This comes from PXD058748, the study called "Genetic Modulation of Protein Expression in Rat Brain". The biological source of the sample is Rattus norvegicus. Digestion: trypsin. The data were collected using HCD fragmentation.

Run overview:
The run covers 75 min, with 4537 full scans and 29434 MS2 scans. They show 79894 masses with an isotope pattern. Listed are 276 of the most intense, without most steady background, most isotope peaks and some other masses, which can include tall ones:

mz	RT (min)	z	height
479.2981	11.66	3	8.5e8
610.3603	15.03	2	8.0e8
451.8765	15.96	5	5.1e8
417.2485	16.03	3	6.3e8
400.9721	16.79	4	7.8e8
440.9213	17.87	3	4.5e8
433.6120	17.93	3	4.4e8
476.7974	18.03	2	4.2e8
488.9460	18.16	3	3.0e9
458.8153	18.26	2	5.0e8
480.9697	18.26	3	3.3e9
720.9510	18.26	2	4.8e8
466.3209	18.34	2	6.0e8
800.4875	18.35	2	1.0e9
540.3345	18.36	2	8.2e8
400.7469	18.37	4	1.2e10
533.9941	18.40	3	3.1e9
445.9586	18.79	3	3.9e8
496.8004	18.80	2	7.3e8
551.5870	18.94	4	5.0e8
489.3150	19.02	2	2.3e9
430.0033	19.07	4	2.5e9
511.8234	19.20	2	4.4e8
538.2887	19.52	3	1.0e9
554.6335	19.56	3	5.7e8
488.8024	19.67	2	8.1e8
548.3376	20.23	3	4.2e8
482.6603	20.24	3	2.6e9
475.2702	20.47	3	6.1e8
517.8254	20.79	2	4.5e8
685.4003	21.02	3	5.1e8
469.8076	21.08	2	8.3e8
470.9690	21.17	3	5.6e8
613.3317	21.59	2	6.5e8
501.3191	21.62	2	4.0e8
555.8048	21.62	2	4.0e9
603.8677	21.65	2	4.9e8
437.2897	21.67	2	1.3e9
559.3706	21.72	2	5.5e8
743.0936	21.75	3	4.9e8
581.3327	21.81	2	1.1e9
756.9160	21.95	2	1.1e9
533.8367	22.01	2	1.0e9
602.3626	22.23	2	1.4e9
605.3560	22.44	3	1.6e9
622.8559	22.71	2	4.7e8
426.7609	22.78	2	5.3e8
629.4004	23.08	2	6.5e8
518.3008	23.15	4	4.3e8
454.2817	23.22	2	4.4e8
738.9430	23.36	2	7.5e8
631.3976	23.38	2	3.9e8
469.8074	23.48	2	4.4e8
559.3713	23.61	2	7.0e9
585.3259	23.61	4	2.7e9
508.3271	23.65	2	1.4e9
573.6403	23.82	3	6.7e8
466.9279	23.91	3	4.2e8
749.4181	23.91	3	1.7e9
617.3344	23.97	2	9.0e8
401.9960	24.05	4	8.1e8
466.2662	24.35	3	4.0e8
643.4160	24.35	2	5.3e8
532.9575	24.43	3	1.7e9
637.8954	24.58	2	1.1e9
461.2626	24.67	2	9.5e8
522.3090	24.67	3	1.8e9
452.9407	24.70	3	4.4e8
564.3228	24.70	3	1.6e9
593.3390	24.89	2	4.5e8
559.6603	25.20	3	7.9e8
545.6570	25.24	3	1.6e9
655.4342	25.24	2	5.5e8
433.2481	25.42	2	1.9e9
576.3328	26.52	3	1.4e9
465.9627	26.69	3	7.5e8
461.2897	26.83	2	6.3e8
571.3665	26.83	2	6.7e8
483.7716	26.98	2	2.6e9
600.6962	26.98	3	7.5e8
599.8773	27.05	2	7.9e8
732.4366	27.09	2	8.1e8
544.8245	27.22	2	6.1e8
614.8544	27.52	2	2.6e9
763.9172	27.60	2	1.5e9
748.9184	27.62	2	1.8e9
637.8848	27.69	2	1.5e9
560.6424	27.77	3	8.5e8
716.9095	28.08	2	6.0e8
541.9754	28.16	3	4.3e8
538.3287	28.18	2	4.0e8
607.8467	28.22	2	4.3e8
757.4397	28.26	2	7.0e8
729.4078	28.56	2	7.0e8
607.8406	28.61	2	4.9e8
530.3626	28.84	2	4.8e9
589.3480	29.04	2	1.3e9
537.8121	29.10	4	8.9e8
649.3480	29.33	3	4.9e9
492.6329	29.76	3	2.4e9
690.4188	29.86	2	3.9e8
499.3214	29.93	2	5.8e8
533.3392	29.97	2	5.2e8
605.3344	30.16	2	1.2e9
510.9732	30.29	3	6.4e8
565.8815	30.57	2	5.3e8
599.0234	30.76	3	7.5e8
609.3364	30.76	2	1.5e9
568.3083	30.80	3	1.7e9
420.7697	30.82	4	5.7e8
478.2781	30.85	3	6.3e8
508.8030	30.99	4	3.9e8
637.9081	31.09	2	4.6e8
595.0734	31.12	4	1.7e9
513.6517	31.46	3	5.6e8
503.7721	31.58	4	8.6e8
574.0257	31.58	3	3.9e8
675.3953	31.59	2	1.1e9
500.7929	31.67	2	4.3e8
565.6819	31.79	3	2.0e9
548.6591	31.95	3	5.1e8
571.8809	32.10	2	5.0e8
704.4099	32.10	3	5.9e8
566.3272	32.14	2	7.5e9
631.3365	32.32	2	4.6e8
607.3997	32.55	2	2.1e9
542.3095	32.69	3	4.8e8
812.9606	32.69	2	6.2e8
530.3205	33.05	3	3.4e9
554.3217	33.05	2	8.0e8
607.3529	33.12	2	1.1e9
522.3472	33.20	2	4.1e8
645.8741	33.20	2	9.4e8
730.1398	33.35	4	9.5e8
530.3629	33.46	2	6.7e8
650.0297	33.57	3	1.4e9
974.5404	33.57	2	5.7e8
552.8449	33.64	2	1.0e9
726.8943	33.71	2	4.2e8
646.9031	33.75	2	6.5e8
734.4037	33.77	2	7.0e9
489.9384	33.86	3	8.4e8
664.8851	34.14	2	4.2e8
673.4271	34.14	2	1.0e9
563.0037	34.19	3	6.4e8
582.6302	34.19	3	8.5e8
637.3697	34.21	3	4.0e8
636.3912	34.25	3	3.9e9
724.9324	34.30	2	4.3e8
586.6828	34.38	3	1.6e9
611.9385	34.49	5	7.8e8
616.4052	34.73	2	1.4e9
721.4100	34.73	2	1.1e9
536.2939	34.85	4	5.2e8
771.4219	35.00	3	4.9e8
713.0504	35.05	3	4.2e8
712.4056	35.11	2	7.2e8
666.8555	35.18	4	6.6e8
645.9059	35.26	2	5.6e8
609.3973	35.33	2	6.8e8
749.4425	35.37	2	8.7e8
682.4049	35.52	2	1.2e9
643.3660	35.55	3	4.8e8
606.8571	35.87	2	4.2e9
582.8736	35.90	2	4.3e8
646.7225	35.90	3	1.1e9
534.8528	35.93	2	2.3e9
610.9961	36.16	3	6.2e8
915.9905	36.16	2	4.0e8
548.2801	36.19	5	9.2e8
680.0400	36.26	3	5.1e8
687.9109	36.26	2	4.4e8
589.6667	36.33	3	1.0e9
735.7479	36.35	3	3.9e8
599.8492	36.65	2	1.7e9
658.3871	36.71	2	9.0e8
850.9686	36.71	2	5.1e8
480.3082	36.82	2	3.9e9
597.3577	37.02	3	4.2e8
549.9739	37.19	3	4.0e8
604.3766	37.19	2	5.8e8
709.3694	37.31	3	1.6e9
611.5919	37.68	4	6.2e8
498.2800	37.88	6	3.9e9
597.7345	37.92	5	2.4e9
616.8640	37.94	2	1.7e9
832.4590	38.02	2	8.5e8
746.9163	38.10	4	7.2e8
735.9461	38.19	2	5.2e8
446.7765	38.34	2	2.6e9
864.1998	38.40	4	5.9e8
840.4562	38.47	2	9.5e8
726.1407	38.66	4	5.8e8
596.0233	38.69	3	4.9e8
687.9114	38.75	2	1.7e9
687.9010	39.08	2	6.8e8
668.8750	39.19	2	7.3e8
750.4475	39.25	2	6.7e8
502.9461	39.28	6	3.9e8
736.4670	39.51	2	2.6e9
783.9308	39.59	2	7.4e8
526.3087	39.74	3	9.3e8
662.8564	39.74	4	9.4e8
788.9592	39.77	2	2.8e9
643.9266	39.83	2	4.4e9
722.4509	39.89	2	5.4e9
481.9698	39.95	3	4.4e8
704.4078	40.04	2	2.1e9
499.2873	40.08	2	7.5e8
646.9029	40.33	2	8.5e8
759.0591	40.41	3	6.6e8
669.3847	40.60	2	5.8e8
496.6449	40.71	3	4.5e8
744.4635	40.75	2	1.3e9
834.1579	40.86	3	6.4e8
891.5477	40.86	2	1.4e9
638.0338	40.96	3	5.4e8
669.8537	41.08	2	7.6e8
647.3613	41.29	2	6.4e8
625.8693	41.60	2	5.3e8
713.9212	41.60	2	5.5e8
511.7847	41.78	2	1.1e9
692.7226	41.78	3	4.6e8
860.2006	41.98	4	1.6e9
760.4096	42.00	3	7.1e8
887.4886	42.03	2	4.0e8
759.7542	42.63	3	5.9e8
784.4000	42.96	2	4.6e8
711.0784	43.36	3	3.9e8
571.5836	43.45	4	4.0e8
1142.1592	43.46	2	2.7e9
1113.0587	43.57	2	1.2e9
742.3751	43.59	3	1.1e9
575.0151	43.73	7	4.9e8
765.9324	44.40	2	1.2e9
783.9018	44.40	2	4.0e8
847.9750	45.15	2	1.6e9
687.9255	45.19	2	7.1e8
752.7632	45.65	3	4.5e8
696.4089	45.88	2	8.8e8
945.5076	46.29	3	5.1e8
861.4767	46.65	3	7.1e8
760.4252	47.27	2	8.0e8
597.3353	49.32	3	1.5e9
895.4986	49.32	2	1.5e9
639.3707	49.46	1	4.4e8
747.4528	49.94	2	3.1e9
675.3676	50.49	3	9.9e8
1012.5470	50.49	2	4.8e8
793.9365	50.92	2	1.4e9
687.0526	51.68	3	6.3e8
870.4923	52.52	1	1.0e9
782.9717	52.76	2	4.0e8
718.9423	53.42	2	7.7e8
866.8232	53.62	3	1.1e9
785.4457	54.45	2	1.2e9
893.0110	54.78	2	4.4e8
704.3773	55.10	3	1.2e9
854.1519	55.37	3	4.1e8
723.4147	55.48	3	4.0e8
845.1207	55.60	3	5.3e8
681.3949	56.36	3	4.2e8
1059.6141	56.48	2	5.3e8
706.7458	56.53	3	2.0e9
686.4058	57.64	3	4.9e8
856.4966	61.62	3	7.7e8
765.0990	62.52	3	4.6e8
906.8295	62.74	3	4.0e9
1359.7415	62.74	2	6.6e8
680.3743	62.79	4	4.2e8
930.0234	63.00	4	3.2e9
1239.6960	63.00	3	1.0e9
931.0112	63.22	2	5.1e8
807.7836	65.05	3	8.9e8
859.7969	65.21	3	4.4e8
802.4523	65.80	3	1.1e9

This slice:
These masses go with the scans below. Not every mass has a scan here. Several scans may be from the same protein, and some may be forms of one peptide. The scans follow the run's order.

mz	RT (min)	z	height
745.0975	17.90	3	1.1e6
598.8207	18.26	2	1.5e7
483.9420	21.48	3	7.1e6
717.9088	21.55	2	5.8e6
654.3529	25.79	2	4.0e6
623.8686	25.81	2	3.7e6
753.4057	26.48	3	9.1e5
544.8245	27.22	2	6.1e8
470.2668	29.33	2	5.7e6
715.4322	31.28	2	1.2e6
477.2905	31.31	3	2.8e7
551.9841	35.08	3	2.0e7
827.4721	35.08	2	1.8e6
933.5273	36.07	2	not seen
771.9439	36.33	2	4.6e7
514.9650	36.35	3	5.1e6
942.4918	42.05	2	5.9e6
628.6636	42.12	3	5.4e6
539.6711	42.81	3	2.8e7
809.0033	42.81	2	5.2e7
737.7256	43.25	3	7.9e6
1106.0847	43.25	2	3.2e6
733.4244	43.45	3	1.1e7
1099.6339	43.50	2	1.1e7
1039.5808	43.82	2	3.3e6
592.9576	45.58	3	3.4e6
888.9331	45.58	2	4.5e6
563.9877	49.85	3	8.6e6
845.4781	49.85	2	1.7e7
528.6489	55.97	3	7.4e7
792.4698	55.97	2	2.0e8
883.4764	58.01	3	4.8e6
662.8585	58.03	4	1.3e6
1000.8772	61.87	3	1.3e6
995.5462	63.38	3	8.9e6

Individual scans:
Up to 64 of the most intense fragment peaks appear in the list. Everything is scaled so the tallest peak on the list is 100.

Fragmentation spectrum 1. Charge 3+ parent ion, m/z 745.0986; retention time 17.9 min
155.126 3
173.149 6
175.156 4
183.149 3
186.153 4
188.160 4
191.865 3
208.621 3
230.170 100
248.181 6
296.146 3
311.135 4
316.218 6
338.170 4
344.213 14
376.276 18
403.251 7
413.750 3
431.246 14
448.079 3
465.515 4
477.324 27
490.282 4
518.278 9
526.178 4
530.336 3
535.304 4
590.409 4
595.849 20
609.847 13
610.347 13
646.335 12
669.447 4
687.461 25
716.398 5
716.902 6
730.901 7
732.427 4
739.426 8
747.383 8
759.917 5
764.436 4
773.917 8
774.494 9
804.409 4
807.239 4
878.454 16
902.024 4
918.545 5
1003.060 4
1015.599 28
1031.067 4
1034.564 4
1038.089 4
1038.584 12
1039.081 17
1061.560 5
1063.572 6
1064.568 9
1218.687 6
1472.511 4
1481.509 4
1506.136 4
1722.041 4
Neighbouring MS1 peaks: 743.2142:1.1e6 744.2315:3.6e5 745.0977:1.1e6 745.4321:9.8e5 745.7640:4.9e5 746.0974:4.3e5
Interpretation: [TMT6plex]-NSSQTGGK[TMT6plex]PGSSPITK[TMT6plex] [firm, 99%]
Protein: Mediator of RNA polymerase II transcription subunit 1 (Med1, D3ZRN2)
Identified fragments: 376.276 is y1; 477.324 is y2; 590.409 is y3; 687.461 is y4; 774.494 is y5; 918.545 is y7; 1015.599 is y8; 902.024 is y14^2; 344.213 is b1; 431.246 is b2; 518.278 is b3; 646.335 is b4; 747.383 is b5; 804.409 is b6; 1218.687 is b8; 609.847 is b8^2; 773.917 is b12^2; 669.447 is y4-H2O; 316.218 is a1; 403.251 is a2; 490.282 is a3; 739.426 is prec-NH3^3; 230.170 is intact tag; 610.347 is b8^2+i

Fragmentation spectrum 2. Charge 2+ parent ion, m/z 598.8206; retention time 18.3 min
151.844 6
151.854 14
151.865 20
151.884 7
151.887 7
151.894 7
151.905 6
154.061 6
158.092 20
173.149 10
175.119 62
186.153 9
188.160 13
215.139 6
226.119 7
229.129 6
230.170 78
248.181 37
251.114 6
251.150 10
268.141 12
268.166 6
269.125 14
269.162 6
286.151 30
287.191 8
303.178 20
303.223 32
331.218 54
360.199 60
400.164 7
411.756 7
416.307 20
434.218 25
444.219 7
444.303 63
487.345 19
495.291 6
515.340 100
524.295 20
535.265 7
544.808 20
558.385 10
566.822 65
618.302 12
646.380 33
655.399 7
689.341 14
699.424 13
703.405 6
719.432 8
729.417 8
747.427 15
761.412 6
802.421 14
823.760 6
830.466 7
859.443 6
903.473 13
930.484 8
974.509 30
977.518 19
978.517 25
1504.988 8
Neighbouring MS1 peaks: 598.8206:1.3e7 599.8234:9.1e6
Interpretation: [TMT6plex]-TLAMTM[Oxidation]QR [good, 95%]; else [TMT6plex]-TLAM[Oxidation]TMQR [speculative, 5%]
Same sequence; the site is what is uncertain.
Protein: Phosphatase and actin regulator 1 (Phactr1, P62024)
Identified fragments, assuming the first: 175.119 is y1; 303.178 is y2; 331.218 is b1; 444.303 is b2; 515.340 is b3; 646.380 is b4; 747.427 is b5; 158.092 is y1-NH3; 286.151 is y2-NH3; 618.302 is y5-CH4SO; 689.341 is y6-CH4SO; 802.421 is y7-CH4SO; 729.417 is b5-H2O; 830.466 is b6-CH4SO; 303.223 is a1; 416.307 is a2; 487.345 is a3; 719.432 is a5; 566.822 is prec-CH4SO^2; 230.170 is intact tag

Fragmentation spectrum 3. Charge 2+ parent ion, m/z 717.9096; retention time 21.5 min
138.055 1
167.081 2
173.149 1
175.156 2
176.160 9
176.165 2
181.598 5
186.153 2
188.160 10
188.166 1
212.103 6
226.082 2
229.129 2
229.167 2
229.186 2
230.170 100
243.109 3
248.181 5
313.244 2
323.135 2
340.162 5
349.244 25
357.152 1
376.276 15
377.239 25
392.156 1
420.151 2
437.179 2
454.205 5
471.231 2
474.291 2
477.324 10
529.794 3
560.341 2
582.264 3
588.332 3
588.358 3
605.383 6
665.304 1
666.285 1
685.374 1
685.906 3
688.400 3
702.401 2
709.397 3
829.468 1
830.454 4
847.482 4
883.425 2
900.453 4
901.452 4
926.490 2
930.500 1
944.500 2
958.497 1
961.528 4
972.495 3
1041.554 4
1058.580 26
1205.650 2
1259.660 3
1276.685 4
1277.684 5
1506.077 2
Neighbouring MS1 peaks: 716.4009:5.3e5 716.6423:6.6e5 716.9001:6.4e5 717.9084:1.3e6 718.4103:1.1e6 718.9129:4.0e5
Interpretation: [TMT6plex]-FPNQNQTK[TMT6plex] [firm, 99%]
Protein: Cytochrome c oxidase subunit 6B1 (Cox6b1, A6JA04)
Identified fragments: 376.276 is y1; 477.324 is y2; 605.383 is y3; 847.482 is y5; 961.528 is y6; 1058.580 is y7; 529.794 is y7^2; 377.239 is b1; 474.291 is b2; 588.332 is b3; 958.497 is b6; 588.358 is y3-NH3; 702.401 is y4-NH3; 829.468 is y5-H2O; 830.454 is y5-NH3; 944.500 is y6-NH3; 1041.554 is y7-NH3; 349.244 is a1; 560.341 is a3; 930.500 is a6; 709.397 is prec-NH3^2; 340.162 is internal-PNQ; 357.152 is internal-NQN; 454.205 is internal-PNQN; 582.264 is internal-PNQNQ; 230.170 is intact tag

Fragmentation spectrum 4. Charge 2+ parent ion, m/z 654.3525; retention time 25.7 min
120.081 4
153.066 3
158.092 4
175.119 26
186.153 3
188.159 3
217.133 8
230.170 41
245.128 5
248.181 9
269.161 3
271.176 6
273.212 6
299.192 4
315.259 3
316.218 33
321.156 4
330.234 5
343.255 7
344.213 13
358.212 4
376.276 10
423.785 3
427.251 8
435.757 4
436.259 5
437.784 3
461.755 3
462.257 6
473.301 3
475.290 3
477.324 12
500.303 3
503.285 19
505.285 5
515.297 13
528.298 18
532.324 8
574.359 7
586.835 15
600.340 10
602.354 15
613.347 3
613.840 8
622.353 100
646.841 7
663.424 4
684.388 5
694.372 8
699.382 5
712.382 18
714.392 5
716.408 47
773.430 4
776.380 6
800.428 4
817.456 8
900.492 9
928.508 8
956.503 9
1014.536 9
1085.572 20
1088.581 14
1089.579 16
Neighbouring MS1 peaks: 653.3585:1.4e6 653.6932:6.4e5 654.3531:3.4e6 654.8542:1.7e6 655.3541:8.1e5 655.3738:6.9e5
Interpretation: [TMT6plex]-NM[Oxidation]TPSPFLR [firm, 99%]
Protein: Small ribosomal subunit protein mS25 (Mrps25, Q4QR80)
Identified fragments: 175.119 is y1; 532.324 is y4; 716.408 is y6; 817.456 is y7; 344.213 is b1; 776.380 is b5; 158.092 is y1-NH3; 271.176 is y2-NH3; 515.297 is y4-NH3; 699.382 is y6-NH3; 800.428 is y7-NH3; 900.492 is y8-CH4SO; 427.251 is b2-CH4SO; 528.298 is b3-CH4SO; 712.382 is b5-CH4SO; 956.503 is b7-CH4SO; 316.218 is a1; 622.353 is prec-CH4SO^2; 358.212 is internal-PFL; 120.081 is imm F; 230.170 is intact tag

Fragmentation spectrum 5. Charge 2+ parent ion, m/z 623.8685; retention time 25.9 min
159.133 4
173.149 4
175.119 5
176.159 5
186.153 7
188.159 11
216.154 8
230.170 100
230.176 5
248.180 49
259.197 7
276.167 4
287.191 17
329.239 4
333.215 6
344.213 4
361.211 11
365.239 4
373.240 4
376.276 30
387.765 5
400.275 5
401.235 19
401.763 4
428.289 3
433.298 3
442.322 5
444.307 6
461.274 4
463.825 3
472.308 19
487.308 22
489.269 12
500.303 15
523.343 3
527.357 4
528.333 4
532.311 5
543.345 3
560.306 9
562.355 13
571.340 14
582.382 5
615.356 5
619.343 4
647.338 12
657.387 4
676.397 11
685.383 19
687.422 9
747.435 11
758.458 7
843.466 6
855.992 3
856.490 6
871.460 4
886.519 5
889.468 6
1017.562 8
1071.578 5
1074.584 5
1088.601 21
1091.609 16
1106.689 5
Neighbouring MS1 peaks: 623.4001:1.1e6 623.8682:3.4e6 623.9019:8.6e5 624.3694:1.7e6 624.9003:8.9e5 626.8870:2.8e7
Interpretation: [TMT6plex]-GNVANWK[TMT6plex] [firm, 99%]
Protein: Cationic amino acid transporter 2 (Slc7a2, B5D5N9)
Identified fragments: 376.276 is y1; 562.355 is y2; 676.397 is y3; 747.435 is y4; 287.191 is b1; 401.235 is b2; 500.303 is b3; 571.340 is b4; 685.383 is b5; 871.460 is b6; 259.197 is a1; 373.240 is a2; 472.308 is a3; 543.345 is a4; 657.387 is a5; 843.466 is a6; 615.356 is prec-NH3^2; 230.170 is intact tag

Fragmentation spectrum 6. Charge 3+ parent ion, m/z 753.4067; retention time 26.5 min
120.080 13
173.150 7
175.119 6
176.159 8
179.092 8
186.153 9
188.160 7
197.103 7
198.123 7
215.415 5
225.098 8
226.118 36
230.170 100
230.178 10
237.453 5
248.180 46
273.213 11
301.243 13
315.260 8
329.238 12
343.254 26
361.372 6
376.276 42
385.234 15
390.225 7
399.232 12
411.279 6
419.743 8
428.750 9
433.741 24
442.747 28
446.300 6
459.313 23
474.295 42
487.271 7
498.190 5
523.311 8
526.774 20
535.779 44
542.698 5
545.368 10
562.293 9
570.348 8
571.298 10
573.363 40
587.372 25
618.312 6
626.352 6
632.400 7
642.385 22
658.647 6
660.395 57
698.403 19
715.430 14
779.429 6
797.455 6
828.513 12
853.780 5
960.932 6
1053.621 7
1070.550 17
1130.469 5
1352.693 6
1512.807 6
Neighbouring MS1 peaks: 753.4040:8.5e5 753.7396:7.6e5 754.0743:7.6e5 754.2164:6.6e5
Interpretation: [TMT6plex]-LMVSHSADAPQIQQM[Oxidation]K[TMT6plex] [firm, 99%]
Protein: Spectrin alpha chain, erythrocytic 1 (Spta1, D4A678)
Identified fragments: 376.276 is y1; 523.311 is y2; 779.429 is y4; 343.254 is b1; 474.295 is b2; 573.363 is b3; 660.395 is b4; 797.455 is b5; 399.232 is b5^2; 442.747 is b6^2; 1070.550 is b8; 535.779 is b8^2; 571.298 is b9^2; 459.313 is y2-CH4SO; 587.372 is y3-CH4SO; 715.430 is y4-CH4SO; 828.513 is y5-CH4SO; 1053.621 is y7-CH4SO; 642.385 is b4-H2O; 433.741 is b6-H2O^2; 526.774 is b8-H2O^2; 562.293 is b9-H2O^2; 315.260 is a1; 446.300 is a2; 545.368 is a3; 632.400 is a4; 197.103 is internal-SH-CO; 198.123 is internal-PQ-CO; 225.098 is internal-SH; 226.118 is internal-PQ; 230.170 is intact tag

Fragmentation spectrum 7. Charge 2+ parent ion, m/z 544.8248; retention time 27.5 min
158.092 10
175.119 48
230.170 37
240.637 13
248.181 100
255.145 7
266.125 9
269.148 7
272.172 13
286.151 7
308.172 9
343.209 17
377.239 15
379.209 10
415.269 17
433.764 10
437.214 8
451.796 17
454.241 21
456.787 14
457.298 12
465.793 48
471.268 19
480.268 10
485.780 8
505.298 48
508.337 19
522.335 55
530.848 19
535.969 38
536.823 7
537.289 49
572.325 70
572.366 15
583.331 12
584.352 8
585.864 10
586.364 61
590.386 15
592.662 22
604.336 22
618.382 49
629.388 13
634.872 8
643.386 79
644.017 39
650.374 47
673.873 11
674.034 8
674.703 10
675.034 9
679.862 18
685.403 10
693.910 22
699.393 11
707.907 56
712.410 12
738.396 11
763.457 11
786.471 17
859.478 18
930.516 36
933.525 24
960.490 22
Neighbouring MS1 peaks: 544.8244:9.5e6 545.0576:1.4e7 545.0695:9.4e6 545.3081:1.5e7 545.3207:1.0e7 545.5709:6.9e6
Interpretation: [TMT6plex]-FQIPAQR [good, 95%]
Protein: Phytanoyl-CoA hydroxylase-interacting protein (Phyhip, Q568Z9)
Identified fragments: 175.119 is y1; 471.268 is y4; 584.352 is y5; 712.410 is y6; 377.239 is b1; 505.298 is b2; 618.382 is b3; 786.471 is b5; 158.092 is y1-NH3; 286.151 is y2-NH3; 454.241 is y4-NH3; 590.386 is a3; 230.170 is intact tag

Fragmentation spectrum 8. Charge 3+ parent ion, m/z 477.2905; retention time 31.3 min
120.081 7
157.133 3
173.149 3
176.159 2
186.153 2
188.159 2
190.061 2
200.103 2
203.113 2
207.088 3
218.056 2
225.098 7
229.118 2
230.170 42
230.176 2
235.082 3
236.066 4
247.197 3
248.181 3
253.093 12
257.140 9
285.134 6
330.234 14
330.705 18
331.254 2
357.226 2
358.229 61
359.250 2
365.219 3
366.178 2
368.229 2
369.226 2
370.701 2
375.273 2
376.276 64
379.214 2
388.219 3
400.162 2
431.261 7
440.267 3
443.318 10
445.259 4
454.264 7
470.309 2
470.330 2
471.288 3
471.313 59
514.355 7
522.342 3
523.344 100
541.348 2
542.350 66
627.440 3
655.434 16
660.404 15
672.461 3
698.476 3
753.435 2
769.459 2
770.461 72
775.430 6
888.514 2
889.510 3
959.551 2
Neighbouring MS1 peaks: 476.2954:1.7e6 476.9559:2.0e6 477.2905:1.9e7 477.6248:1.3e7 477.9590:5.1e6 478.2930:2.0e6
Interpretation: [TMT6plex]-QLALDHFK[TMT6plex] [firm, 99%]
Protein: Similar to RIKEN cDNA 5730596K20 (Predicted) (RGD1309871_predicted, A6HZQ2)
Identified fragments: 376.276 is y1; 523.344 is y2; 660.404 is y3; 330.705 is y3^2; 775.430 is y4; 388.219 is y4^2; 888.514 is y5; 959.551 is y6; 358.229 is b1; 471.313 is b2; 542.350 is b3; 655.434 is b4; 770.461 is b5; 454.264 is b6^2; 359.250 is y1-NH3; 379.214 is y4-H2O^2; 753.435 is b5-NH3; 889.510 is b6-H2O; 445.259 is b6-H2O^2; 330.234 is a1; 443.318 is a2; 514.355 is a3; 627.440 is a4; 471.288 is prec-H2O^3; 225.098 is internal-DH-CO; 229.118 is internal-LD; 253.093 is internal-DH; 257.140 is internal-HF-CO; 285.134 is internal-HF; 366.178 is internal-LDH; 400.162 is internal-DHF; 120.081 is imm F; 230.170 is intact tag

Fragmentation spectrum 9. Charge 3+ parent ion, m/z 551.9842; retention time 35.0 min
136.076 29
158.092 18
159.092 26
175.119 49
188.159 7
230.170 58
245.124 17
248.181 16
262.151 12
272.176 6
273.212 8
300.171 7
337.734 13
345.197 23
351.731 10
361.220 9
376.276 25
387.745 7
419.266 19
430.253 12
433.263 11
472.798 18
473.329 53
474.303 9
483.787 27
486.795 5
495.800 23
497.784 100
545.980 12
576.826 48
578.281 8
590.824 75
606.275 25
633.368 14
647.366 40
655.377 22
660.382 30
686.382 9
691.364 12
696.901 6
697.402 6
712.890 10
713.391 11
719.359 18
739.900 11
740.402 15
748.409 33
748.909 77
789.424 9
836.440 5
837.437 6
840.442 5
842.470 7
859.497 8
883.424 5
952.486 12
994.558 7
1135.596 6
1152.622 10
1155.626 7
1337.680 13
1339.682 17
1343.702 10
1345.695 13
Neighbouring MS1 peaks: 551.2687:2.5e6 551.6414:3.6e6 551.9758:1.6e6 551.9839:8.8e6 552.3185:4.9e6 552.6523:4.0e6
Interpretation: [TMT6plex]-DK[TMT6plex]YEWLVSR [firm, 99%]
Protein: Rho GTPase-activating protein 35 (Arhgap35, P81128)
Identified fragments: 175.119 is y1; 262.151 is y2; 361.220 is y3; 474.303 is y4; 660.382 is y5; 789.424 is y6; 952.486 is y7; 655.377 is y8^2; 345.197 is b1; 351.731 is b2^2; 433.263 is b3^2; 994.558 is b4; 497.784 is b4^2; 590.824 is b5^2; 647.366 is b6^2; 696.901 is b7^2; 158.092 is y1-NH3; 245.124 is y2-NH3; 545.980 is prec-H2O^3; 272.176 is internal-WL-CO; 300.171 is internal-WL; 136.076 is imm Y; 159.092 is imm W; 230.170 is intact tag; 697.402 is b7^2+i

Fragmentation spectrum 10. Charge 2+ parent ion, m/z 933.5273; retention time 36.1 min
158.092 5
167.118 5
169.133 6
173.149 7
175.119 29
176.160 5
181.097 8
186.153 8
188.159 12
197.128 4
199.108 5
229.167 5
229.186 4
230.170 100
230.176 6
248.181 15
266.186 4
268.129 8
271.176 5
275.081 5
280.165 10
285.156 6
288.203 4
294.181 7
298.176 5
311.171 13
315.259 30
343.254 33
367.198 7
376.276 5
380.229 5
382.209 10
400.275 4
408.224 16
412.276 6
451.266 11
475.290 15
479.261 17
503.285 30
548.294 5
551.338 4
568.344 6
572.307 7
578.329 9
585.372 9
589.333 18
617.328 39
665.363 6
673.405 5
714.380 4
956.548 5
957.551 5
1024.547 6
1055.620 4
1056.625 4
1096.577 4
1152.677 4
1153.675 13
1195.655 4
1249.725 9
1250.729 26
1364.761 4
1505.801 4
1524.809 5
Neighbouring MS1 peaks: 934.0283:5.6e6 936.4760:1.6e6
Interpretation: [TMT6plex]-LC[Carbamidomethyl]NPPVNAVSPTVIR [firm, 99%]
Protein: Peroxisomal bifunctional enzyme (Ehhadh, P07896)
Identified fragments: 175.119 is y1; 288.203 is y2; 585.372 is y5; 956.548 is y9; 1055.620 is y10; 1152.677 is y11; 1249.725 is y12; 343.254 is b1; 503.285 is b2; 617.328 is b3; 714.380 is b4; 1024.547 is b7; 158.092 is y1-NH3; 271.176 is y2-NH3; 568.344 is y5-NH3; 1505.801 is y14-H2O; 315.259 is a1; 475.290 is a2; 589.333 is a3; 280.165 is internal-PTV-H2O; 285.156 is internal-VNA; 294.181 is internal-PPV; 298.176 is internal-PTV; 311.171 is internal-PVN; 382.209 is internal-PVNA; 408.224 is internal-NPPV; 479.261 is internal-PPVNA; 578.329 is internal-PPVNAV; 230.170 is intact tag; 957.551 is y9+i; 1056.625 is y10+i

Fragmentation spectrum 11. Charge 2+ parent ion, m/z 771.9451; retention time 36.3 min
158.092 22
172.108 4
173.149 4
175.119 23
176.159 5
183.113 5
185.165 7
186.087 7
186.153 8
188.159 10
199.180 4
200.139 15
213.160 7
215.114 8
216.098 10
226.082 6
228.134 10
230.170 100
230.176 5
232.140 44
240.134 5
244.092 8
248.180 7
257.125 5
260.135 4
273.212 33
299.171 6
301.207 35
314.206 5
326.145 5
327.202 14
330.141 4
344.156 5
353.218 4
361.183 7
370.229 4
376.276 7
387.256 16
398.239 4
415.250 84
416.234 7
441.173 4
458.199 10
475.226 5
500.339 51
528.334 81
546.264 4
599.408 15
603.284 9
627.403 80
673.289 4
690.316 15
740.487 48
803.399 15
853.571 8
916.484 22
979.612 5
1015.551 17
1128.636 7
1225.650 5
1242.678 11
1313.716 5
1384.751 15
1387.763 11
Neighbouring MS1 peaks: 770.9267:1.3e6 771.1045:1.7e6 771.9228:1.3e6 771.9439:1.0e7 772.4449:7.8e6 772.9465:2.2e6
Interpretation: [TMT6plex]-ANLVLLSGANEGR [firm, 99%]
Protein: Nardilysin (Nrdc, P47245)
Identified fragments: 175.119 is y1; 232.140 is y2; 361.183 is y3; 475.226 is y4; 546.264 is y5; 603.284 is y6; 690.316 is y7; 803.399 is y8; 916.484 is y9; 1015.551 is y10; 1128.636 is y11; 1242.678 is y12; 301.207 is b1; 415.250 is b2; 528.334 is b3; 627.403 is b4; 740.487 is b5; 853.571 is b6; 158.092 is y1-NH3; 215.114 is y2-NH3; 344.156 is y3-NH3; 458.199 is y4-NH3; 673.289 is y7-NH3; 1225.650 is y12-NH3; 979.612 is b8-H2O; 273.212 is a1; 387.256 is a2; 500.339 is a3; 599.408 is a4; 185.165 is internal-LV-CO; 186.087 is internal-AN; 200.139 is internal-NL-CO; 213.160 is internal-LV; 216.098 is internal-SGA; 226.082 is internal-NE-H2O; 228.134 is internal-NL; 244.092 is internal-NE; 314.206 is internal-LLS; 327.202 is internal-NLV; 330.141 is internal-SGAN; 230.170 is intact tag

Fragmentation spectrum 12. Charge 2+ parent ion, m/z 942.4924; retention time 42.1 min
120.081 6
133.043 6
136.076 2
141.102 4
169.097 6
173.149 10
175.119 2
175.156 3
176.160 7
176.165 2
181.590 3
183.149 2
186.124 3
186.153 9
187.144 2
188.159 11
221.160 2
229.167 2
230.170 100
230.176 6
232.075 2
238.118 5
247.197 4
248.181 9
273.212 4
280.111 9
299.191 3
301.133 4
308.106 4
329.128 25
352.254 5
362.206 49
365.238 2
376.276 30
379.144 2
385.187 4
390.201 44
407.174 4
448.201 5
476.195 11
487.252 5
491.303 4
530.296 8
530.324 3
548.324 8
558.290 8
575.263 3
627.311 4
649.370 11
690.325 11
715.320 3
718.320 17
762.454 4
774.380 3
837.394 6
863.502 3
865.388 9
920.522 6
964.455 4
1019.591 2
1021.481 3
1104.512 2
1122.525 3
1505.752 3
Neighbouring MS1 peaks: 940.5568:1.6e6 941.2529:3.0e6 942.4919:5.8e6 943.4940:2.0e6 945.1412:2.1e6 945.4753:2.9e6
Interpretation: [TMT6plex]-C[Carbamidomethyl]PAC[Carbamidomethyl]FVGTITGDK[TMT6plex] [firm, 99%]
Protein: Phosphoribosylformylglycinamidine synthase (Pfas, D4AB17)
Identified fragments: 376.276 is y1; 491.303 is y2; 548.324 is y3; 649.370 is y4; 762.454 is y5; 863.502 is y6; 920.522 is y7; 1019.591 is y8; 390.201 is b1; 487.252 is b2; 558.290 is b3; 718.320 is b4; 865.388 is b5; 964.455 is b6; 1021.481 is b7; 1122.525 is b8; 1104.512 is b8-H2O; 362.206 is a1; 530.296 is a3; 690.325 is a4; 837.394 is a5; 141.102 is internal-PA-CO; 169.097 is internal-PA; 232.075 is internal-AC[Carbamidomethyl]; 280.111 is internal-C[Carbamidomethyl]F-CO; 308.106 is internal-C[Carbamidomethyl]F; 329.128 is internal-PAC[Carbamidomethyl]; 379.144 is internal-AC[Carbamidomethyl]F; 407.174 is internal-C[Carbamidomethyl]FV; 476.195 is internal-PAC[Carbamidomethyl]F; 575.263 is internal-PAC[Carbamidomethyl]FV; 120.081 is imm F; 133.043 is imm C(cam); 230.170 is intact tag

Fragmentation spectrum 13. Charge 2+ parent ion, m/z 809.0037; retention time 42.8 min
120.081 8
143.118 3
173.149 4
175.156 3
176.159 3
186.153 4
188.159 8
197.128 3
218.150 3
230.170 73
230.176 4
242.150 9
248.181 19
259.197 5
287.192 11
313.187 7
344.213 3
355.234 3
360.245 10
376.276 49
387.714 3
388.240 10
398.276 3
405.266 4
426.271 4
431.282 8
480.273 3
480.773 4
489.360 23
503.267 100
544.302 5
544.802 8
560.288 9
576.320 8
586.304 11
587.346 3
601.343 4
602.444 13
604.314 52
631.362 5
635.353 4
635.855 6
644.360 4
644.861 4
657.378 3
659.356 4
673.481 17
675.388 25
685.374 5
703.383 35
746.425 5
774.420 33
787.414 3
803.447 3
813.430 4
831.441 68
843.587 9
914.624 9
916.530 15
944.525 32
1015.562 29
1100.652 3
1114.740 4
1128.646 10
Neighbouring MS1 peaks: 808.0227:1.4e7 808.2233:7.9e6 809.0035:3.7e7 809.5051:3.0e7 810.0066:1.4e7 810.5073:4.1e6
Interpretation: [TMT6plex]-GTDTVAGIALIK[TMT6plex] [firm, 99%]
Protein: Nicotinamide phosphoribosyltransferase (Nampt, Q80Z29)
Identified fragments: 376.276 is y1; 489.360 is y2; 602.444 is y3; 673.481 is y4; 843.587 is y6; 914.624 is y7; 1114.740 is y9; 287.192 is b1; 388.240 is b2; 503.267 is b3; 604.314 is b4; 703.383 is b5; 774.420 is b6; 831.441 is b7; 944.525 is b8; 1015.562 is b9; 1128.646 is b10; 586.304 is b4-H2O; 685.374 is b5-H2O; 813.430 is b7-H2O; 259.197 is a1; 360.245 is a2; 576.320 is a4; 675.388 is a5; 746.425 is a6; 803.447 is a7; 916.530 is a8; 1100.652 is a10; 242.150 is internal-AGI; 313.187 is internal-AGIA; 355.234 is internal-GIAL; 230.170 is intact tag

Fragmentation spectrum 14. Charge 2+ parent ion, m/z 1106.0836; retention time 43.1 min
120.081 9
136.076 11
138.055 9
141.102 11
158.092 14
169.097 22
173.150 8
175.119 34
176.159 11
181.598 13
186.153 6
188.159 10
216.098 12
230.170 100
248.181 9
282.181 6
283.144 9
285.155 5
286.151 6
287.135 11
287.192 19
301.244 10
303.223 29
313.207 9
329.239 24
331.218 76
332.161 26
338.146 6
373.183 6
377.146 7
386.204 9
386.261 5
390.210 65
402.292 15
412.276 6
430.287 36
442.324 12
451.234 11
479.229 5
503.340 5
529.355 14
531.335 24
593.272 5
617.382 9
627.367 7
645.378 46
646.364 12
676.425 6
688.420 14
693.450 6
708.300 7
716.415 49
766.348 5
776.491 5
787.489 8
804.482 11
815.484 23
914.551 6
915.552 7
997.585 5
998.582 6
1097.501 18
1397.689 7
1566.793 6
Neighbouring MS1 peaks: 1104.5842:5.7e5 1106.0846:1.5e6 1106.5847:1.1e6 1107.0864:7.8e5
Interpretation: [TMT6plex]-TVTNAVVTVPAYFNDSQR [firm, 99%]
Protein: Heat shock cognate 71 kDa protein (Hspa8, P63018)
Identified fragments: 175.119 is y1; 390.210 is y3; 766.348 is y6; 1097.501 is y9; 1566.793 is y14; 331.218 is b1; 430.287 is b2; 531.335 is b3; 645.378 is b4; 716.415 is b5; 815.484 is b6; 914.551 is b7; 158.092 is y1-NH3; 286.151 is y2-NH3; 373.183 is y3-NH3; 412.276 is b2-H2O; 627.367 is b4-H2O; 997.585 is b8-H2O; 998.582 is b8-NH3; 303.223 is a1; 402.292 is a2; 503.340 is a3; 617.382 is a4; 688.420 is a5; 787.489 is a6; 141.102 is internal-PA-CO; 169.097 is internal-PA; 216.098 is internal-TN; 285.155 is internal-NAV; 287.135 is internal-TNA; 332.161 is internal-PAY; 377.146 is internal-FND; 386.204 is internal-VTNA; 479.229 is internal-PAYF; 593.272 is internal-PAYFN; 708.300 is internal-PAYFND; 120.081 is imm F; 136.076 is imm Y; 230.170 is intact tag

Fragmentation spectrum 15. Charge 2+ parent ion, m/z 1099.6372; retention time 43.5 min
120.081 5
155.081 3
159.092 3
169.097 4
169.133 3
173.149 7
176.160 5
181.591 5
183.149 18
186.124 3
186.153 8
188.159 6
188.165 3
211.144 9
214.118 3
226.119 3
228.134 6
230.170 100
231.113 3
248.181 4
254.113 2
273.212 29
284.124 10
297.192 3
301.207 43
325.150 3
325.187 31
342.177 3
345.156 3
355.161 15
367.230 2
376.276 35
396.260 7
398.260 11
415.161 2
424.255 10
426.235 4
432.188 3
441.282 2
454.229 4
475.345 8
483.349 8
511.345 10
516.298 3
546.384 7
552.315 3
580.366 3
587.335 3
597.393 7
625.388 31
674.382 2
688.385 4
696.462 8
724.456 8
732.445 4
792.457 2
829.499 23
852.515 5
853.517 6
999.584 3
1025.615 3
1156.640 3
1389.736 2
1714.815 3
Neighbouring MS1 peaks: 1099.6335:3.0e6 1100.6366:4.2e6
Interpretation: [TMT6plex]-APLNVQFSSPVPGEAVK[TMT6plex] [firm, 99%]
Protein: Filamin B (Flnb, A0A0G2JXT8)
Identified fragments: 376.276 is y1; 475.345 is y2; 546.384 is y3; 732.445 is y5; 829.499 is y6; 1025.615 is y8; 301.207 is b1; 398.260 is b2; 511.345 is b3; 625.388 is b4; 724.456 is b5; 852.515 is b6; 999.584 is b7; 273.212 is a1; 483.349 is a3; 597.393 is a4; 696.462 is a5; 155.081 is internal-PG; 183.149 is internal-PL-CO; 186.124 is internal-NV-CO; 211.144 is internal-PL; 214.118 is internal-NV; 228.134 is internal-LN; 284.124 is internal-PGE; 325.187 is internal-PLN; 342.177 is internal-NVQ; 355.161 is internal-PGEA; 424.255 is internal-PLNV; 454.229 is internal-PGEAV; 552.315 is internal-PLNVQ; 120.081 is imm F; 230.170 is intact tag; 853.517 is b6+i

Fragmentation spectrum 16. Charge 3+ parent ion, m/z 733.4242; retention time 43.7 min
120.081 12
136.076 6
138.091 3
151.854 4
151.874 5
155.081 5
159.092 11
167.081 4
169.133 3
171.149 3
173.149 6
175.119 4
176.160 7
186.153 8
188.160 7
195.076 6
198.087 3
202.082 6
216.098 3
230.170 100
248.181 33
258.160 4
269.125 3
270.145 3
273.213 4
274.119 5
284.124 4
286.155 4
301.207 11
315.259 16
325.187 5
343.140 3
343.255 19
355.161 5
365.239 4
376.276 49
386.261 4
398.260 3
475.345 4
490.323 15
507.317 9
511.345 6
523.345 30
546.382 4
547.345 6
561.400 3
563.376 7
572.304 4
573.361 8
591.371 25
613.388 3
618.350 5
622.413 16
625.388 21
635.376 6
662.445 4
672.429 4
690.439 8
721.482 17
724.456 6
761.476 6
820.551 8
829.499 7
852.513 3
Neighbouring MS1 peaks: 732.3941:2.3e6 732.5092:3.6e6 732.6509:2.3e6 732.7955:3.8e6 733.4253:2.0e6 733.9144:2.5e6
Same neutral mass as scan 15, at another charge and at about the same time. The peaks in common include scan 15's b3, b4, b5, b6, y1, y2, y3 and y6.
Interpretation: [TMT6plex]-APLNVQFSSPVPGEAVK[TMT6plex] [firm, 99%]
Protein: Filamin B (Flnb, A0A0G2JXT8)
Identified fragments: 376.276 is y1; 475.345 is y2; 546.382 is y3; 829.499 is y6; 301.207 is b1; 398.260 is b2; 511.345 is b3; 625.388 is b4; 724.456 is b5; 852.513 is b6; 273.213 is a1; 284.124 is internal-PGE; 325.187 is internal-PLN; 355.161 is internal-PGEA; 120.081 is imm F; 230.170 is intact tag

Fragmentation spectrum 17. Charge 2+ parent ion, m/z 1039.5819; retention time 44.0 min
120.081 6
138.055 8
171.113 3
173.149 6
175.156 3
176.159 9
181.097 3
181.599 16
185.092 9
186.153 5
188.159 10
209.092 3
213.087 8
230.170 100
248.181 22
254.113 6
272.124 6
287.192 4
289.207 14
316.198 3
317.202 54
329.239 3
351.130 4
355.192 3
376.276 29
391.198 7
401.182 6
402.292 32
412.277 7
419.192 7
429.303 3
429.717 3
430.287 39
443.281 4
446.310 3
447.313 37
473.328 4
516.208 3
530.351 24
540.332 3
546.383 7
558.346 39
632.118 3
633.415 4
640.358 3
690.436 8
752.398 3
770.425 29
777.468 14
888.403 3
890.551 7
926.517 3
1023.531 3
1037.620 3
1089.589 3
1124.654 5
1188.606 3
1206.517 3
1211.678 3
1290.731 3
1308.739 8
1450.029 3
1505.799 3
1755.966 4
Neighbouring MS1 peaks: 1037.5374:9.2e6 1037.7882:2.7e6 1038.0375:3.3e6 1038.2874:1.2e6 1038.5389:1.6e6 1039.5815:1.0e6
Interpretation: [TMT6plex]-SLQPDPSSFISGSVAK[TMT6plex] [firm, 99%]
Protein: RALBP1 associated Eps domain containing 2 (Reps2, A0A8I6G7F0)
Identified fragments: 376.276 is y1; 447.313 is y2; 546.383 is y3; 633.415 is y4; 690.436 is y5; 777.468 is y6; 890.551 is y7; 1037.620 is y8; 1124.654 is y9; 1211.678 is y10; 1308.739 is y11; 317.202 is b1; 430.287 is b2; 558.346 is b3; 770.425 is b5; 1188.606 is b9; 429.303 is y2-H2O; 1290.731 is y11-H2O; 752.398 is y13-NH3^2; 412.277 is b2-H2O; 540.332 is b3-H2O; 1023.531 is b8-H2O; 289.207 is a1; 402.292 is a2; 530.351 is a3; 171.113 is internal-VA; 185.092 is internal-PS; 213.087 is internal-PD; 254.113 is internal-PSS-H2O; 272.124 is internal-PSS; 419.192 is internal-PSSF; 120.081 is imm F; 230.170 is intact tag

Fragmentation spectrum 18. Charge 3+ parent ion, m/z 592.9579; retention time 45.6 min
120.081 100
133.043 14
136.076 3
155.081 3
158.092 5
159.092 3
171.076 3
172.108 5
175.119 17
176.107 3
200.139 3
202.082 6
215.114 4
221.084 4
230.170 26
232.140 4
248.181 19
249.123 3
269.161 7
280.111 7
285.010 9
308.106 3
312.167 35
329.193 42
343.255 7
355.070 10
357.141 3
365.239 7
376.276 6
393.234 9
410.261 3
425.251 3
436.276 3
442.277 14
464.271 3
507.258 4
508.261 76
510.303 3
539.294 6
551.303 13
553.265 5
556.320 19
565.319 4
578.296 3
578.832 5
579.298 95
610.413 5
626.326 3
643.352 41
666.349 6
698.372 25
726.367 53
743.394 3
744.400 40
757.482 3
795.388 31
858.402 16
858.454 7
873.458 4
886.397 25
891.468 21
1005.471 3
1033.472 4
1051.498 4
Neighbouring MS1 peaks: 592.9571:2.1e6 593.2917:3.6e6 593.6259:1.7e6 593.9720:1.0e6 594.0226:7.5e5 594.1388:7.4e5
Interpretation: [TMT6plex]-YDAFC[Carbamidomethyl]FTSNLPGR [firm, 99%]
Protein: Hyaluronan and proteoglycan link protein 4 (Hapln4, A0ABK0LGA2)
Identified fragments: 175.119 is y1; 232.140 is y2; 329.193 is y3; 442.277 is y4; 556.320 is y5; 643.352 is y6; 744.400 is y7; 891.468 is y8; 1051.498 is y9; 393.234 is b1; 508.261 is b2; 579.298 is b3; 726.367 is b4; 886.397 is b5; 1033.472 is b6; 158.092 is y1-NH3; 215.114 is y2-NH3; 312.167 is y3-NH3; 425.251 is y4-NH3; 539.294 is y5-NH3; 626.326 is y6-NH3; 873.458 is y8-H2O; 365.239 is a1; 551.303 is a3; 698.372 is a4; 858.402 is a5; 1005.471 is a6; 155.081 is internal-PG; 202.082 is internal-SN; 249.123 is internal-FT; 280.111 is internal-FC[Carbamidomethyl]-CO; 308.106 is internal-FC[Carbamidomethyl]; 120.081 is imm F; 133.043 is imm C(cam); 136.076 is imm Y; 230.170 is intact tag

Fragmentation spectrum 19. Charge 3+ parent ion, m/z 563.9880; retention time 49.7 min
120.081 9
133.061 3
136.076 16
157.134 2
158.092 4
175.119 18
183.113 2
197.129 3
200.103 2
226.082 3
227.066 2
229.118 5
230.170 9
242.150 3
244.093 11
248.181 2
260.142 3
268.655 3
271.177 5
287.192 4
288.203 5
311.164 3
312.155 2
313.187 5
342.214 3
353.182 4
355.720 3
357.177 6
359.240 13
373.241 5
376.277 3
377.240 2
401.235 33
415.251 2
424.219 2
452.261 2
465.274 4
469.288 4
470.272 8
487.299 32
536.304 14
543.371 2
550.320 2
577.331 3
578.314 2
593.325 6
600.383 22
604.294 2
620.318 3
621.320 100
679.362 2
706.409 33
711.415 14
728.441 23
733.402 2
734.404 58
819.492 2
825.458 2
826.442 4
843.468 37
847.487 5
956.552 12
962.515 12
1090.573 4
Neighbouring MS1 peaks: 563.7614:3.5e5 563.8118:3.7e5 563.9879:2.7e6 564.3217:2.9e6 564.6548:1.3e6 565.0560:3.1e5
Interpretation: [TMT6plex]-GNYGLLDQIQALR [firm, 99%]
Protein: Neuroligin-2 (Nlgn2, Q62888) (or a close relative)
Identified fragments: 175.119 is y1; 288.203 is y2; 359.240 is y3; 487.299 is y4; 600.383 is y5; 728.441 is y6; 843.468 is y7; 956.552 is y8; 287.192 is b1; 401.235 is b2; 621.320 is b4; 734.404 is b5; 847.487 is b6; 962.515 is b7; 1090.573 is b8; 158.092 is y1-NH3; 271.177 is y2-NH3; 342.214 is y3-NH3; 469.288 is y4-H2O; 470.272 is y4-NH3; 711.415 is y6-NH3; 825.458 is y7-H2O; 826.442 is y7-NH3; 604.294 is b4-NH3; 373.241 is a2; 536.304 is a3; 593.325 is a4; 706.409 is a5; 819.492 is a6; 200.103 is internal-QA; 229.118 is internal-LD; 242.150 is internal-QI; 244.093 is internal-DQ; 313.187 is internal-IQA; 357.177 is internal-LDQ; 136.076 is imm Y; 230.170 is intact tag

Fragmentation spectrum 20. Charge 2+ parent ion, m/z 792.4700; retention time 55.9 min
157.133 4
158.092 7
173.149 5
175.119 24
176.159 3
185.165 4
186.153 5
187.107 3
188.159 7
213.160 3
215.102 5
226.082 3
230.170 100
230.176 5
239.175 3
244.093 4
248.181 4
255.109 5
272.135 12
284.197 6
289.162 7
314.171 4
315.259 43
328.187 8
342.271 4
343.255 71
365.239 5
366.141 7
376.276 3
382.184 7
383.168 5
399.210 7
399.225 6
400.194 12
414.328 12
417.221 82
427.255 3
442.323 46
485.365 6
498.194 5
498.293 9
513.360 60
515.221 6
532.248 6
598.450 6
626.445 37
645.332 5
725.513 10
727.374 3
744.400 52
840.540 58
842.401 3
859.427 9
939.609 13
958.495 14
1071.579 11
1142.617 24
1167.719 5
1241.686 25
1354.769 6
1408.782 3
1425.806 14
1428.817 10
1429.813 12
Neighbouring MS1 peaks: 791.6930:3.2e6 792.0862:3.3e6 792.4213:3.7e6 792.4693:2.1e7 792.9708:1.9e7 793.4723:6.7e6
Interpretation: [TMT6plex]-LVAIVDVIDQNR [firm, 99%]
Protein: Large ribosomal subunit protein eL14 (Rpl14, Q63507)
Identified fragments: 175.119 is y1; 289.162 is y2; 417.221 is y3; 532.248 is y4; 645.332 is y5; 744.400 is y6; 859.427 is y7; 958.495 is y8; 1071.579 is y9; 1142.617 is y10; 1241.686 is y11; 343.255 is b1; 442.323 is b2; 513.360 is b3; 626.445 is b4; 725.513 is b5; 840.540 is b6; 939.609 is b7; 1167.719 is b9; 158.092 is y1-NH3; 272.135 is y2-NH3; 399.210 is y3-H2O; 400.194 is y3-NH3; 515.221 is y4-NH3; 727.374 is y6-NH3; 842.401 is y7-NH3; 315.259 is a1; 414.328 is a2; 485.365 is a3; 598.450 is a4; 185.165 is internal-IV-CO; 187.107 is internal-VD-CO; 213.160 is internal-IV; 215.102 is internal-VD; 244.093 is internal-DQ; 284.197 is internal-VAI; 314.171 is internal-VDV; 328.187 is internal-IVD; 399.225 is internal-AIVD; 427.255 is internal-IVDV; 230.170 is intact tag

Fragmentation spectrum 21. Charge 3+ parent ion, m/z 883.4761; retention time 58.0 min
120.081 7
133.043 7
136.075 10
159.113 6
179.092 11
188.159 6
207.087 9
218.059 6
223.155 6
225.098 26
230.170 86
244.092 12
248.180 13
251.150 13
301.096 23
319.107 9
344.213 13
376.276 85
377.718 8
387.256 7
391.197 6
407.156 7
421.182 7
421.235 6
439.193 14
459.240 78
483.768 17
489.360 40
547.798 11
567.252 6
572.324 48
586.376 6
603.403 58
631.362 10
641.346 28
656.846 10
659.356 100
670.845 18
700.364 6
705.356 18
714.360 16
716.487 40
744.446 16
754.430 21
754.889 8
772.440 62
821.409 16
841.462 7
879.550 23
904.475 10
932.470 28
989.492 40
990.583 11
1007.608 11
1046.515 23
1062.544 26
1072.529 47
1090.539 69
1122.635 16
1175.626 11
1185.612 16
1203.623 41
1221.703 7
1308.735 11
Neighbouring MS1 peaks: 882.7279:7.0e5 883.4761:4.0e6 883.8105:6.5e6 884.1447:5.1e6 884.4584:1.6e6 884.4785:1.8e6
Interpretation: [TMT6plex]-NDLSIC[Carbamidomethyl]GTLHSVDQYLNIK[TMT6plex] [firm, 99%]
Protein: U6 snRNA-associated Sm-like protein LSm2 (Lsm2, A6KTP7)
Identified fragments: 376.276 is y1; 489.360 is y2; 603.403 is y3; 716.487 is y4; 879.550 is y5; 1007.608 is y6; 1122.635 is y7; 1221.703 is y8; 1308.735 is y9; 344.213 is b1; 459.240 is b2; 572.324 is b3; 659.356 is b4; 772.440 is b5; 932.470 is b6; 989.492 is b7; 1090.539 is b8; 1203.623 is b9; 670.845 is b10^2; 714.360 is b11^2; 821.409 is b13^2; 586.376 is y3-NH3; 990.583 is y6-NH3; 641.346 is b4-H2O; 754.430 is b5-H2O; 1072.529 is b8-H2O; 1185.612 is b9-H2O; 705.356 is b11-H2O^2; 754.889 is b12-H2O^2; 631.362 is a4; 744.446 is a5; 904.475 is a6; 1062.544 is a8; 1175.626 is a9; 207.087 is internal-HS-H2O; 218.059 is internal-C[Carbamidomethyl]G; 223.155 is internal-LH-CO; 225.098 is internal-HS; 244.092 is internal-DQ; 251.150 is internal-LH; 301.096 is internal-C[Carbamidomethyl]GT-H2O; 319.107 is internal-C[Carbamidomethyl]GT; 391.197 is internal-YLN; 407.156 is internal-DQY; 439.193 is internal-HSVD; 133.043 is imm C(cam); 136.075 is imm Y; 230.170 is intact tag

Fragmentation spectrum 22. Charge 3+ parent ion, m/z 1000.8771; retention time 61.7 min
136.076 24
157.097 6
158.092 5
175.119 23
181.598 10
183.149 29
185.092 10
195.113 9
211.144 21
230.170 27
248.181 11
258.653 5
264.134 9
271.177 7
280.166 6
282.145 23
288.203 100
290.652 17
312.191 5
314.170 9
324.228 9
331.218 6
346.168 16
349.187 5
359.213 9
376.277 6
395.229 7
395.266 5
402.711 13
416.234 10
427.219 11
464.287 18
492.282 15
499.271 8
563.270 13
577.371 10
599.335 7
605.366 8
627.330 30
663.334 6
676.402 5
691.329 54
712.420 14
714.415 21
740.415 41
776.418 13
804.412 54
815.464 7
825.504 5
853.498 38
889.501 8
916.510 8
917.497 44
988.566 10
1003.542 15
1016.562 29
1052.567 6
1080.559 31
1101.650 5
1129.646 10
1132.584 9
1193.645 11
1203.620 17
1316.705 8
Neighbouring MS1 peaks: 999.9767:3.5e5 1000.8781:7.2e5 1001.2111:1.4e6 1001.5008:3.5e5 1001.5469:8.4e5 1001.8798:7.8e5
Interpretation: [TMT6plex]-EGM[Oxidation]QLIYLPPSPLLAESTTPITDIR [firm, 99%]
Protein: Nardilysin (Nrdc, P47245)
Identified fragments: 175.119 is y1; 288.203 is y2; 714.415 is y6; 815.464 is y7; 916.510 is y8; 1003.542 is y9; 1132.584 is y10; 1203.620 is y11; 1316.705 is y12; 359.213 is b1; 416.234 is b2; 563.270 is b3; 691.329 is b4; 804.412 is b5; 917.497 is b6; 1080.559 is b7; 1193.645 is b8; 158.092 is y1-NH3; 271.177 is y2-NH3; 499.271 is b3-CH4SO; 627.330 is b4-CH4SO; 740.415 is b5-CH4SO; 853.498 is b6-CH4SO; 1016.562 is b7-CH4SO; 1129.646 is b8-CH4SO; 331.218 is a1; 663.334 is a4; 776.418 is a5; 889.501 is a6; 1052.567 is a7; 157.097 is internal-PS-CO; 183.149 is internal-LP-CO; 185.092 is internal-PS; 195.113 is internal-PP; 211.144 is internal-LP; 264.134 is internal-PPS-H2O; 282.145 is internal-PPS; 312.191 is internal-TPI; 314.170 is internal-LAE; 324.228 is internal-PLL; 395.229 is internal-LPPS; 395.266 is internal-PLLA; 427.219 is internal-PITD; 492.282 is internal-PPSPL; 605.366 is internal-PPSPLL; 136.076 is imm Y; 230.170 is intact tag

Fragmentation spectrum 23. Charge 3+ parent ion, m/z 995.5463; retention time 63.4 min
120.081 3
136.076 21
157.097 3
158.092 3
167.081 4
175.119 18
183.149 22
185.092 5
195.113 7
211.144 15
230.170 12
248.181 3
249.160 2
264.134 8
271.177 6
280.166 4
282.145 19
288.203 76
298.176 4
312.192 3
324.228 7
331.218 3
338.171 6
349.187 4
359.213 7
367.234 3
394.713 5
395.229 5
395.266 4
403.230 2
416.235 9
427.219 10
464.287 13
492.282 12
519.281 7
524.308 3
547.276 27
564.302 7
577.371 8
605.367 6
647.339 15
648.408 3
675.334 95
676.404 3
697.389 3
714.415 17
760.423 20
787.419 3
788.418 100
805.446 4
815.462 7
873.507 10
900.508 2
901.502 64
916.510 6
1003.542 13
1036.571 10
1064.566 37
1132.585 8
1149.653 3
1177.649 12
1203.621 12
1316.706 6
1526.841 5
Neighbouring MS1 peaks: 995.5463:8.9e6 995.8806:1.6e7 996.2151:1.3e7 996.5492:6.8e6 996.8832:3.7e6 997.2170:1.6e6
Against scan 22, the neutral mass is about 15.99 Da lighter. Shared peaks include scan 22's y2, y6, y7, y8, y9, y10, y11 and y12. Shifted by that mass: scan 22's b3 to 547.276, b4 to 675.334, b5 to 788.418, b6 to 901.502, b7 to 1064.566.
Interpretation: [TMT6plex]-EGMQLIYLPPSPLLAESTTPITDIR [firm, 99%]
Protein: Nardilysin (Nrdc, P47245)
Identified fragments: 175.119 is y1; 288.203 is y2; 403.230 is y3; 714.415 is y6; 815.462 is y7; 916.510 is y8; 1003.542 is y9; 1132.585 is y10; 1203.621 is y11; 1316.706 is y12; 1526.841 is y14; 359.213 is b1; 416.235 is b2; 547.276 is b3; 675.334 is b4; 788.418 is b5; 901.502 is b6; 1064.566 is b7; 1177.649 is b8; 158.092 is y1-NH3; 271.177 is y2-NH3; 697.389 is y6-NH3; 331.218 is a1; 519.281 is a3; 647.339 is a4; 760.423 is a5; 873.507 is a6; 1036.571 is a7; 1149.653 is a8; 157.097 is internal-PS-CO; 167.081 is internal-PS-H2O; 183.149 is internal-LP-CO; 185.092 is internal-PS; 195.113 is internal-PP; 211.144 is internal-LP; 264.134 is internal-PPS-H2O; 280.166 is internal-SPL-H2O; 282.145 is internal-PPS; 298.176 is internal-SPL; 312.192 is internal-TPI; 324.228 is internal-PLL; 395.229 is internal-LPPS; 395.266 is internal-PLLA; 427.219 is internal-PITD; 492.282 is internal-PPSPL; 524.308 is internal-PLLAE; 605.367 is internal-PPSPLL; 136.076 is imm Y; 230.170 is intact tag

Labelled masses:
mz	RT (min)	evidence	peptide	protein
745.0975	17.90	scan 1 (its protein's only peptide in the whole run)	[TMT6plex]-NSSQTGGK[TMT6plex]PGSSPITK[TMT6plex]	Med1 (rests on one peptide)
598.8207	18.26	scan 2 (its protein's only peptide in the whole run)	[TMT6plex]-TLAMTM[Oxidation]QR (site uncertain)	Phactr1 (rests on one peptide)
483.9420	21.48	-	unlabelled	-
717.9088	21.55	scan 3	[TMT6plex]-FPNQNQTK[TMT6plex]	Cox6b1
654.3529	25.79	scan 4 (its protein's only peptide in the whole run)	[TMT6plex]-NM[Oxidation]TPSPFLR	Mrps25 (rests on one peptide)
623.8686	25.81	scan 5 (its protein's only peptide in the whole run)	[TMT6plex]-GNVANWK[TMT6plex]	Slc7a2 (rests on one peptide)
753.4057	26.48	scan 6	[TMT6plex]-LMVSHSADAPQIQQM[Oxidation]K[TMT6plex]	Spta1
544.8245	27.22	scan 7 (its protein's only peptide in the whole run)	[TMT6plex]-FQIPAQR	Phyhip (rests on one peptide)
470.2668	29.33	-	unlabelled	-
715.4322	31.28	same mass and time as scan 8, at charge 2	[TMT6plex]-QLALDHFK[TMT6plex]	Similar to RIKEN cDNA 5730596K20 (Predicted) (A6HZQ2)
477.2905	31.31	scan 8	[TMT6plex]-QLALDHFK[TMT6plex]	Similar to RIKEN cDNA 5730596K20 (Predicted) (A6HZQ2)
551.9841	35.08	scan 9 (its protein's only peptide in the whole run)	[TMT6plex]-DK[TMT6plex]YEWLVSR	Arhgap35 (rests on one peptide)
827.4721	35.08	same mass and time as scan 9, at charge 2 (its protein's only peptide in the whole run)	[TMT6plex]-DK[TMT6plex]YEWLVSR	Arhgap35 (rests on one peptide)
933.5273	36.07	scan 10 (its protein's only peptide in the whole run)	[TMT6plex]-LC[Carbamidomethyl]NPPVNAVSPTVIR	Ehhadh (rests on one peptide)
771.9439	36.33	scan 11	[TMT6plex]-ANLVLLSGANEGR	Nrdc
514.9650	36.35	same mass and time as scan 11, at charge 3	[TMT6plex]-ANLVLLSGANEGR	Nrdc
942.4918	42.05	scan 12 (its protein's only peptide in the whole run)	[TMT6plex]-C[Carbamidomethyl]PAC[Carbamidomethyl]FVGTITGDK[TMT6plex]	Pfas (rests on one peptide)
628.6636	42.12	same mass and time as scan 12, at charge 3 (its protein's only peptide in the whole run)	[TMT6plex]-C[Carbamidomethyl]PAC[Carbamidomethyl]FVGTITGDK[TMT6plex]	Pfas (rests on one peptide)
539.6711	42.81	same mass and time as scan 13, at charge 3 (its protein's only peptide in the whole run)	[TMT6plex]-GTDTVAGIALIK[TMT6plex]	Nampt (rests on one peptide)
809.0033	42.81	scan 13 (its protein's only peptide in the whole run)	[TMT6plex]-GTDTVAGIALIK[TMT6plex]	Nampt (rests on one peptide)
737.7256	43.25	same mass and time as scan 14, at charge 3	[TMT6plex]-TVTNAVVTVPAYFNDSQR	Hspa8
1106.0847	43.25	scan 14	[TMT6plex]-TVTNAVVTVPAYFNDSQR	Hspa8
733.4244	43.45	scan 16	[TMT6plex]-APLNVQFSSPVPGEAVK[TMT6plex]	Flnb
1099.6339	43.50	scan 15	[TMT6plex]-APLNVQFSSPVPGEAVK[TMT6plex]	Flnb
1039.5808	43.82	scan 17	[TMT6plex]-SLQPDPSSFISGSVAK[TMT6plex]	Reps2
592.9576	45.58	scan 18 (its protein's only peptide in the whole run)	[TMT6plex]-YDAFC[Carbamidomethyl]FTSNLPGR	Hapln4 (rests on one peptide)
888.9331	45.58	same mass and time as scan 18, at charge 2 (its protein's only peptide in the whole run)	[TMT6plex]-YDAFC[Carbamidomethyl]FTSNLPGR	Hapln4 (rests on one peptide)
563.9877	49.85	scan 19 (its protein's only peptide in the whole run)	[TMT6plex]-GNYGLLDQIQALR	Nlgn2 (or a close relative) (rests on one peptide)
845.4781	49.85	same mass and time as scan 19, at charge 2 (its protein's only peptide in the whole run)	[TMT6plex]-GNYGLLDQIQALR	Nlgn2 (or a close relative) (rests on one peptide)
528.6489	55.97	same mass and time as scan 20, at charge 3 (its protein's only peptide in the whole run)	[TMT6plex]-LVAIVDVIDQNR	Rpl14 (rests on one peptide)
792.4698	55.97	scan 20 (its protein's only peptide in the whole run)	[TMT6plex]-LVAIVDVIDQNR	Rpl14 (rests on one peptide)
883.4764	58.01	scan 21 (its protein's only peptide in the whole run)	[TMT6plex]-NDLSIC[Carbamidomethyl]GTLHSVDQYLNIK[TMT6plex]	Lsm2 (rests on one peptide)
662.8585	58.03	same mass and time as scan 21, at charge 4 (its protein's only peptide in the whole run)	[TMT6plex]-NDLSIC[Carbamidomethyl]GTLHSVDQYLNIK[TMT6plex]	Lsm2 (rests on one peptide)
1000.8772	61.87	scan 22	[TMT6plex]-EGM[Oxidation]QLIYLPPSPLLAESTTPITDIR	Nrdc
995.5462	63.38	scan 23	[TMT6plex]-EGMQLIYLPPSPLLAESTTPITDIR	Nrdc

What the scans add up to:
- Scans 11, 22 and 23: 2 peptides of Nardilysin (Nrdc, P47245). These scans cover residues 618-630 and 1121-1145 of its 1161 residues.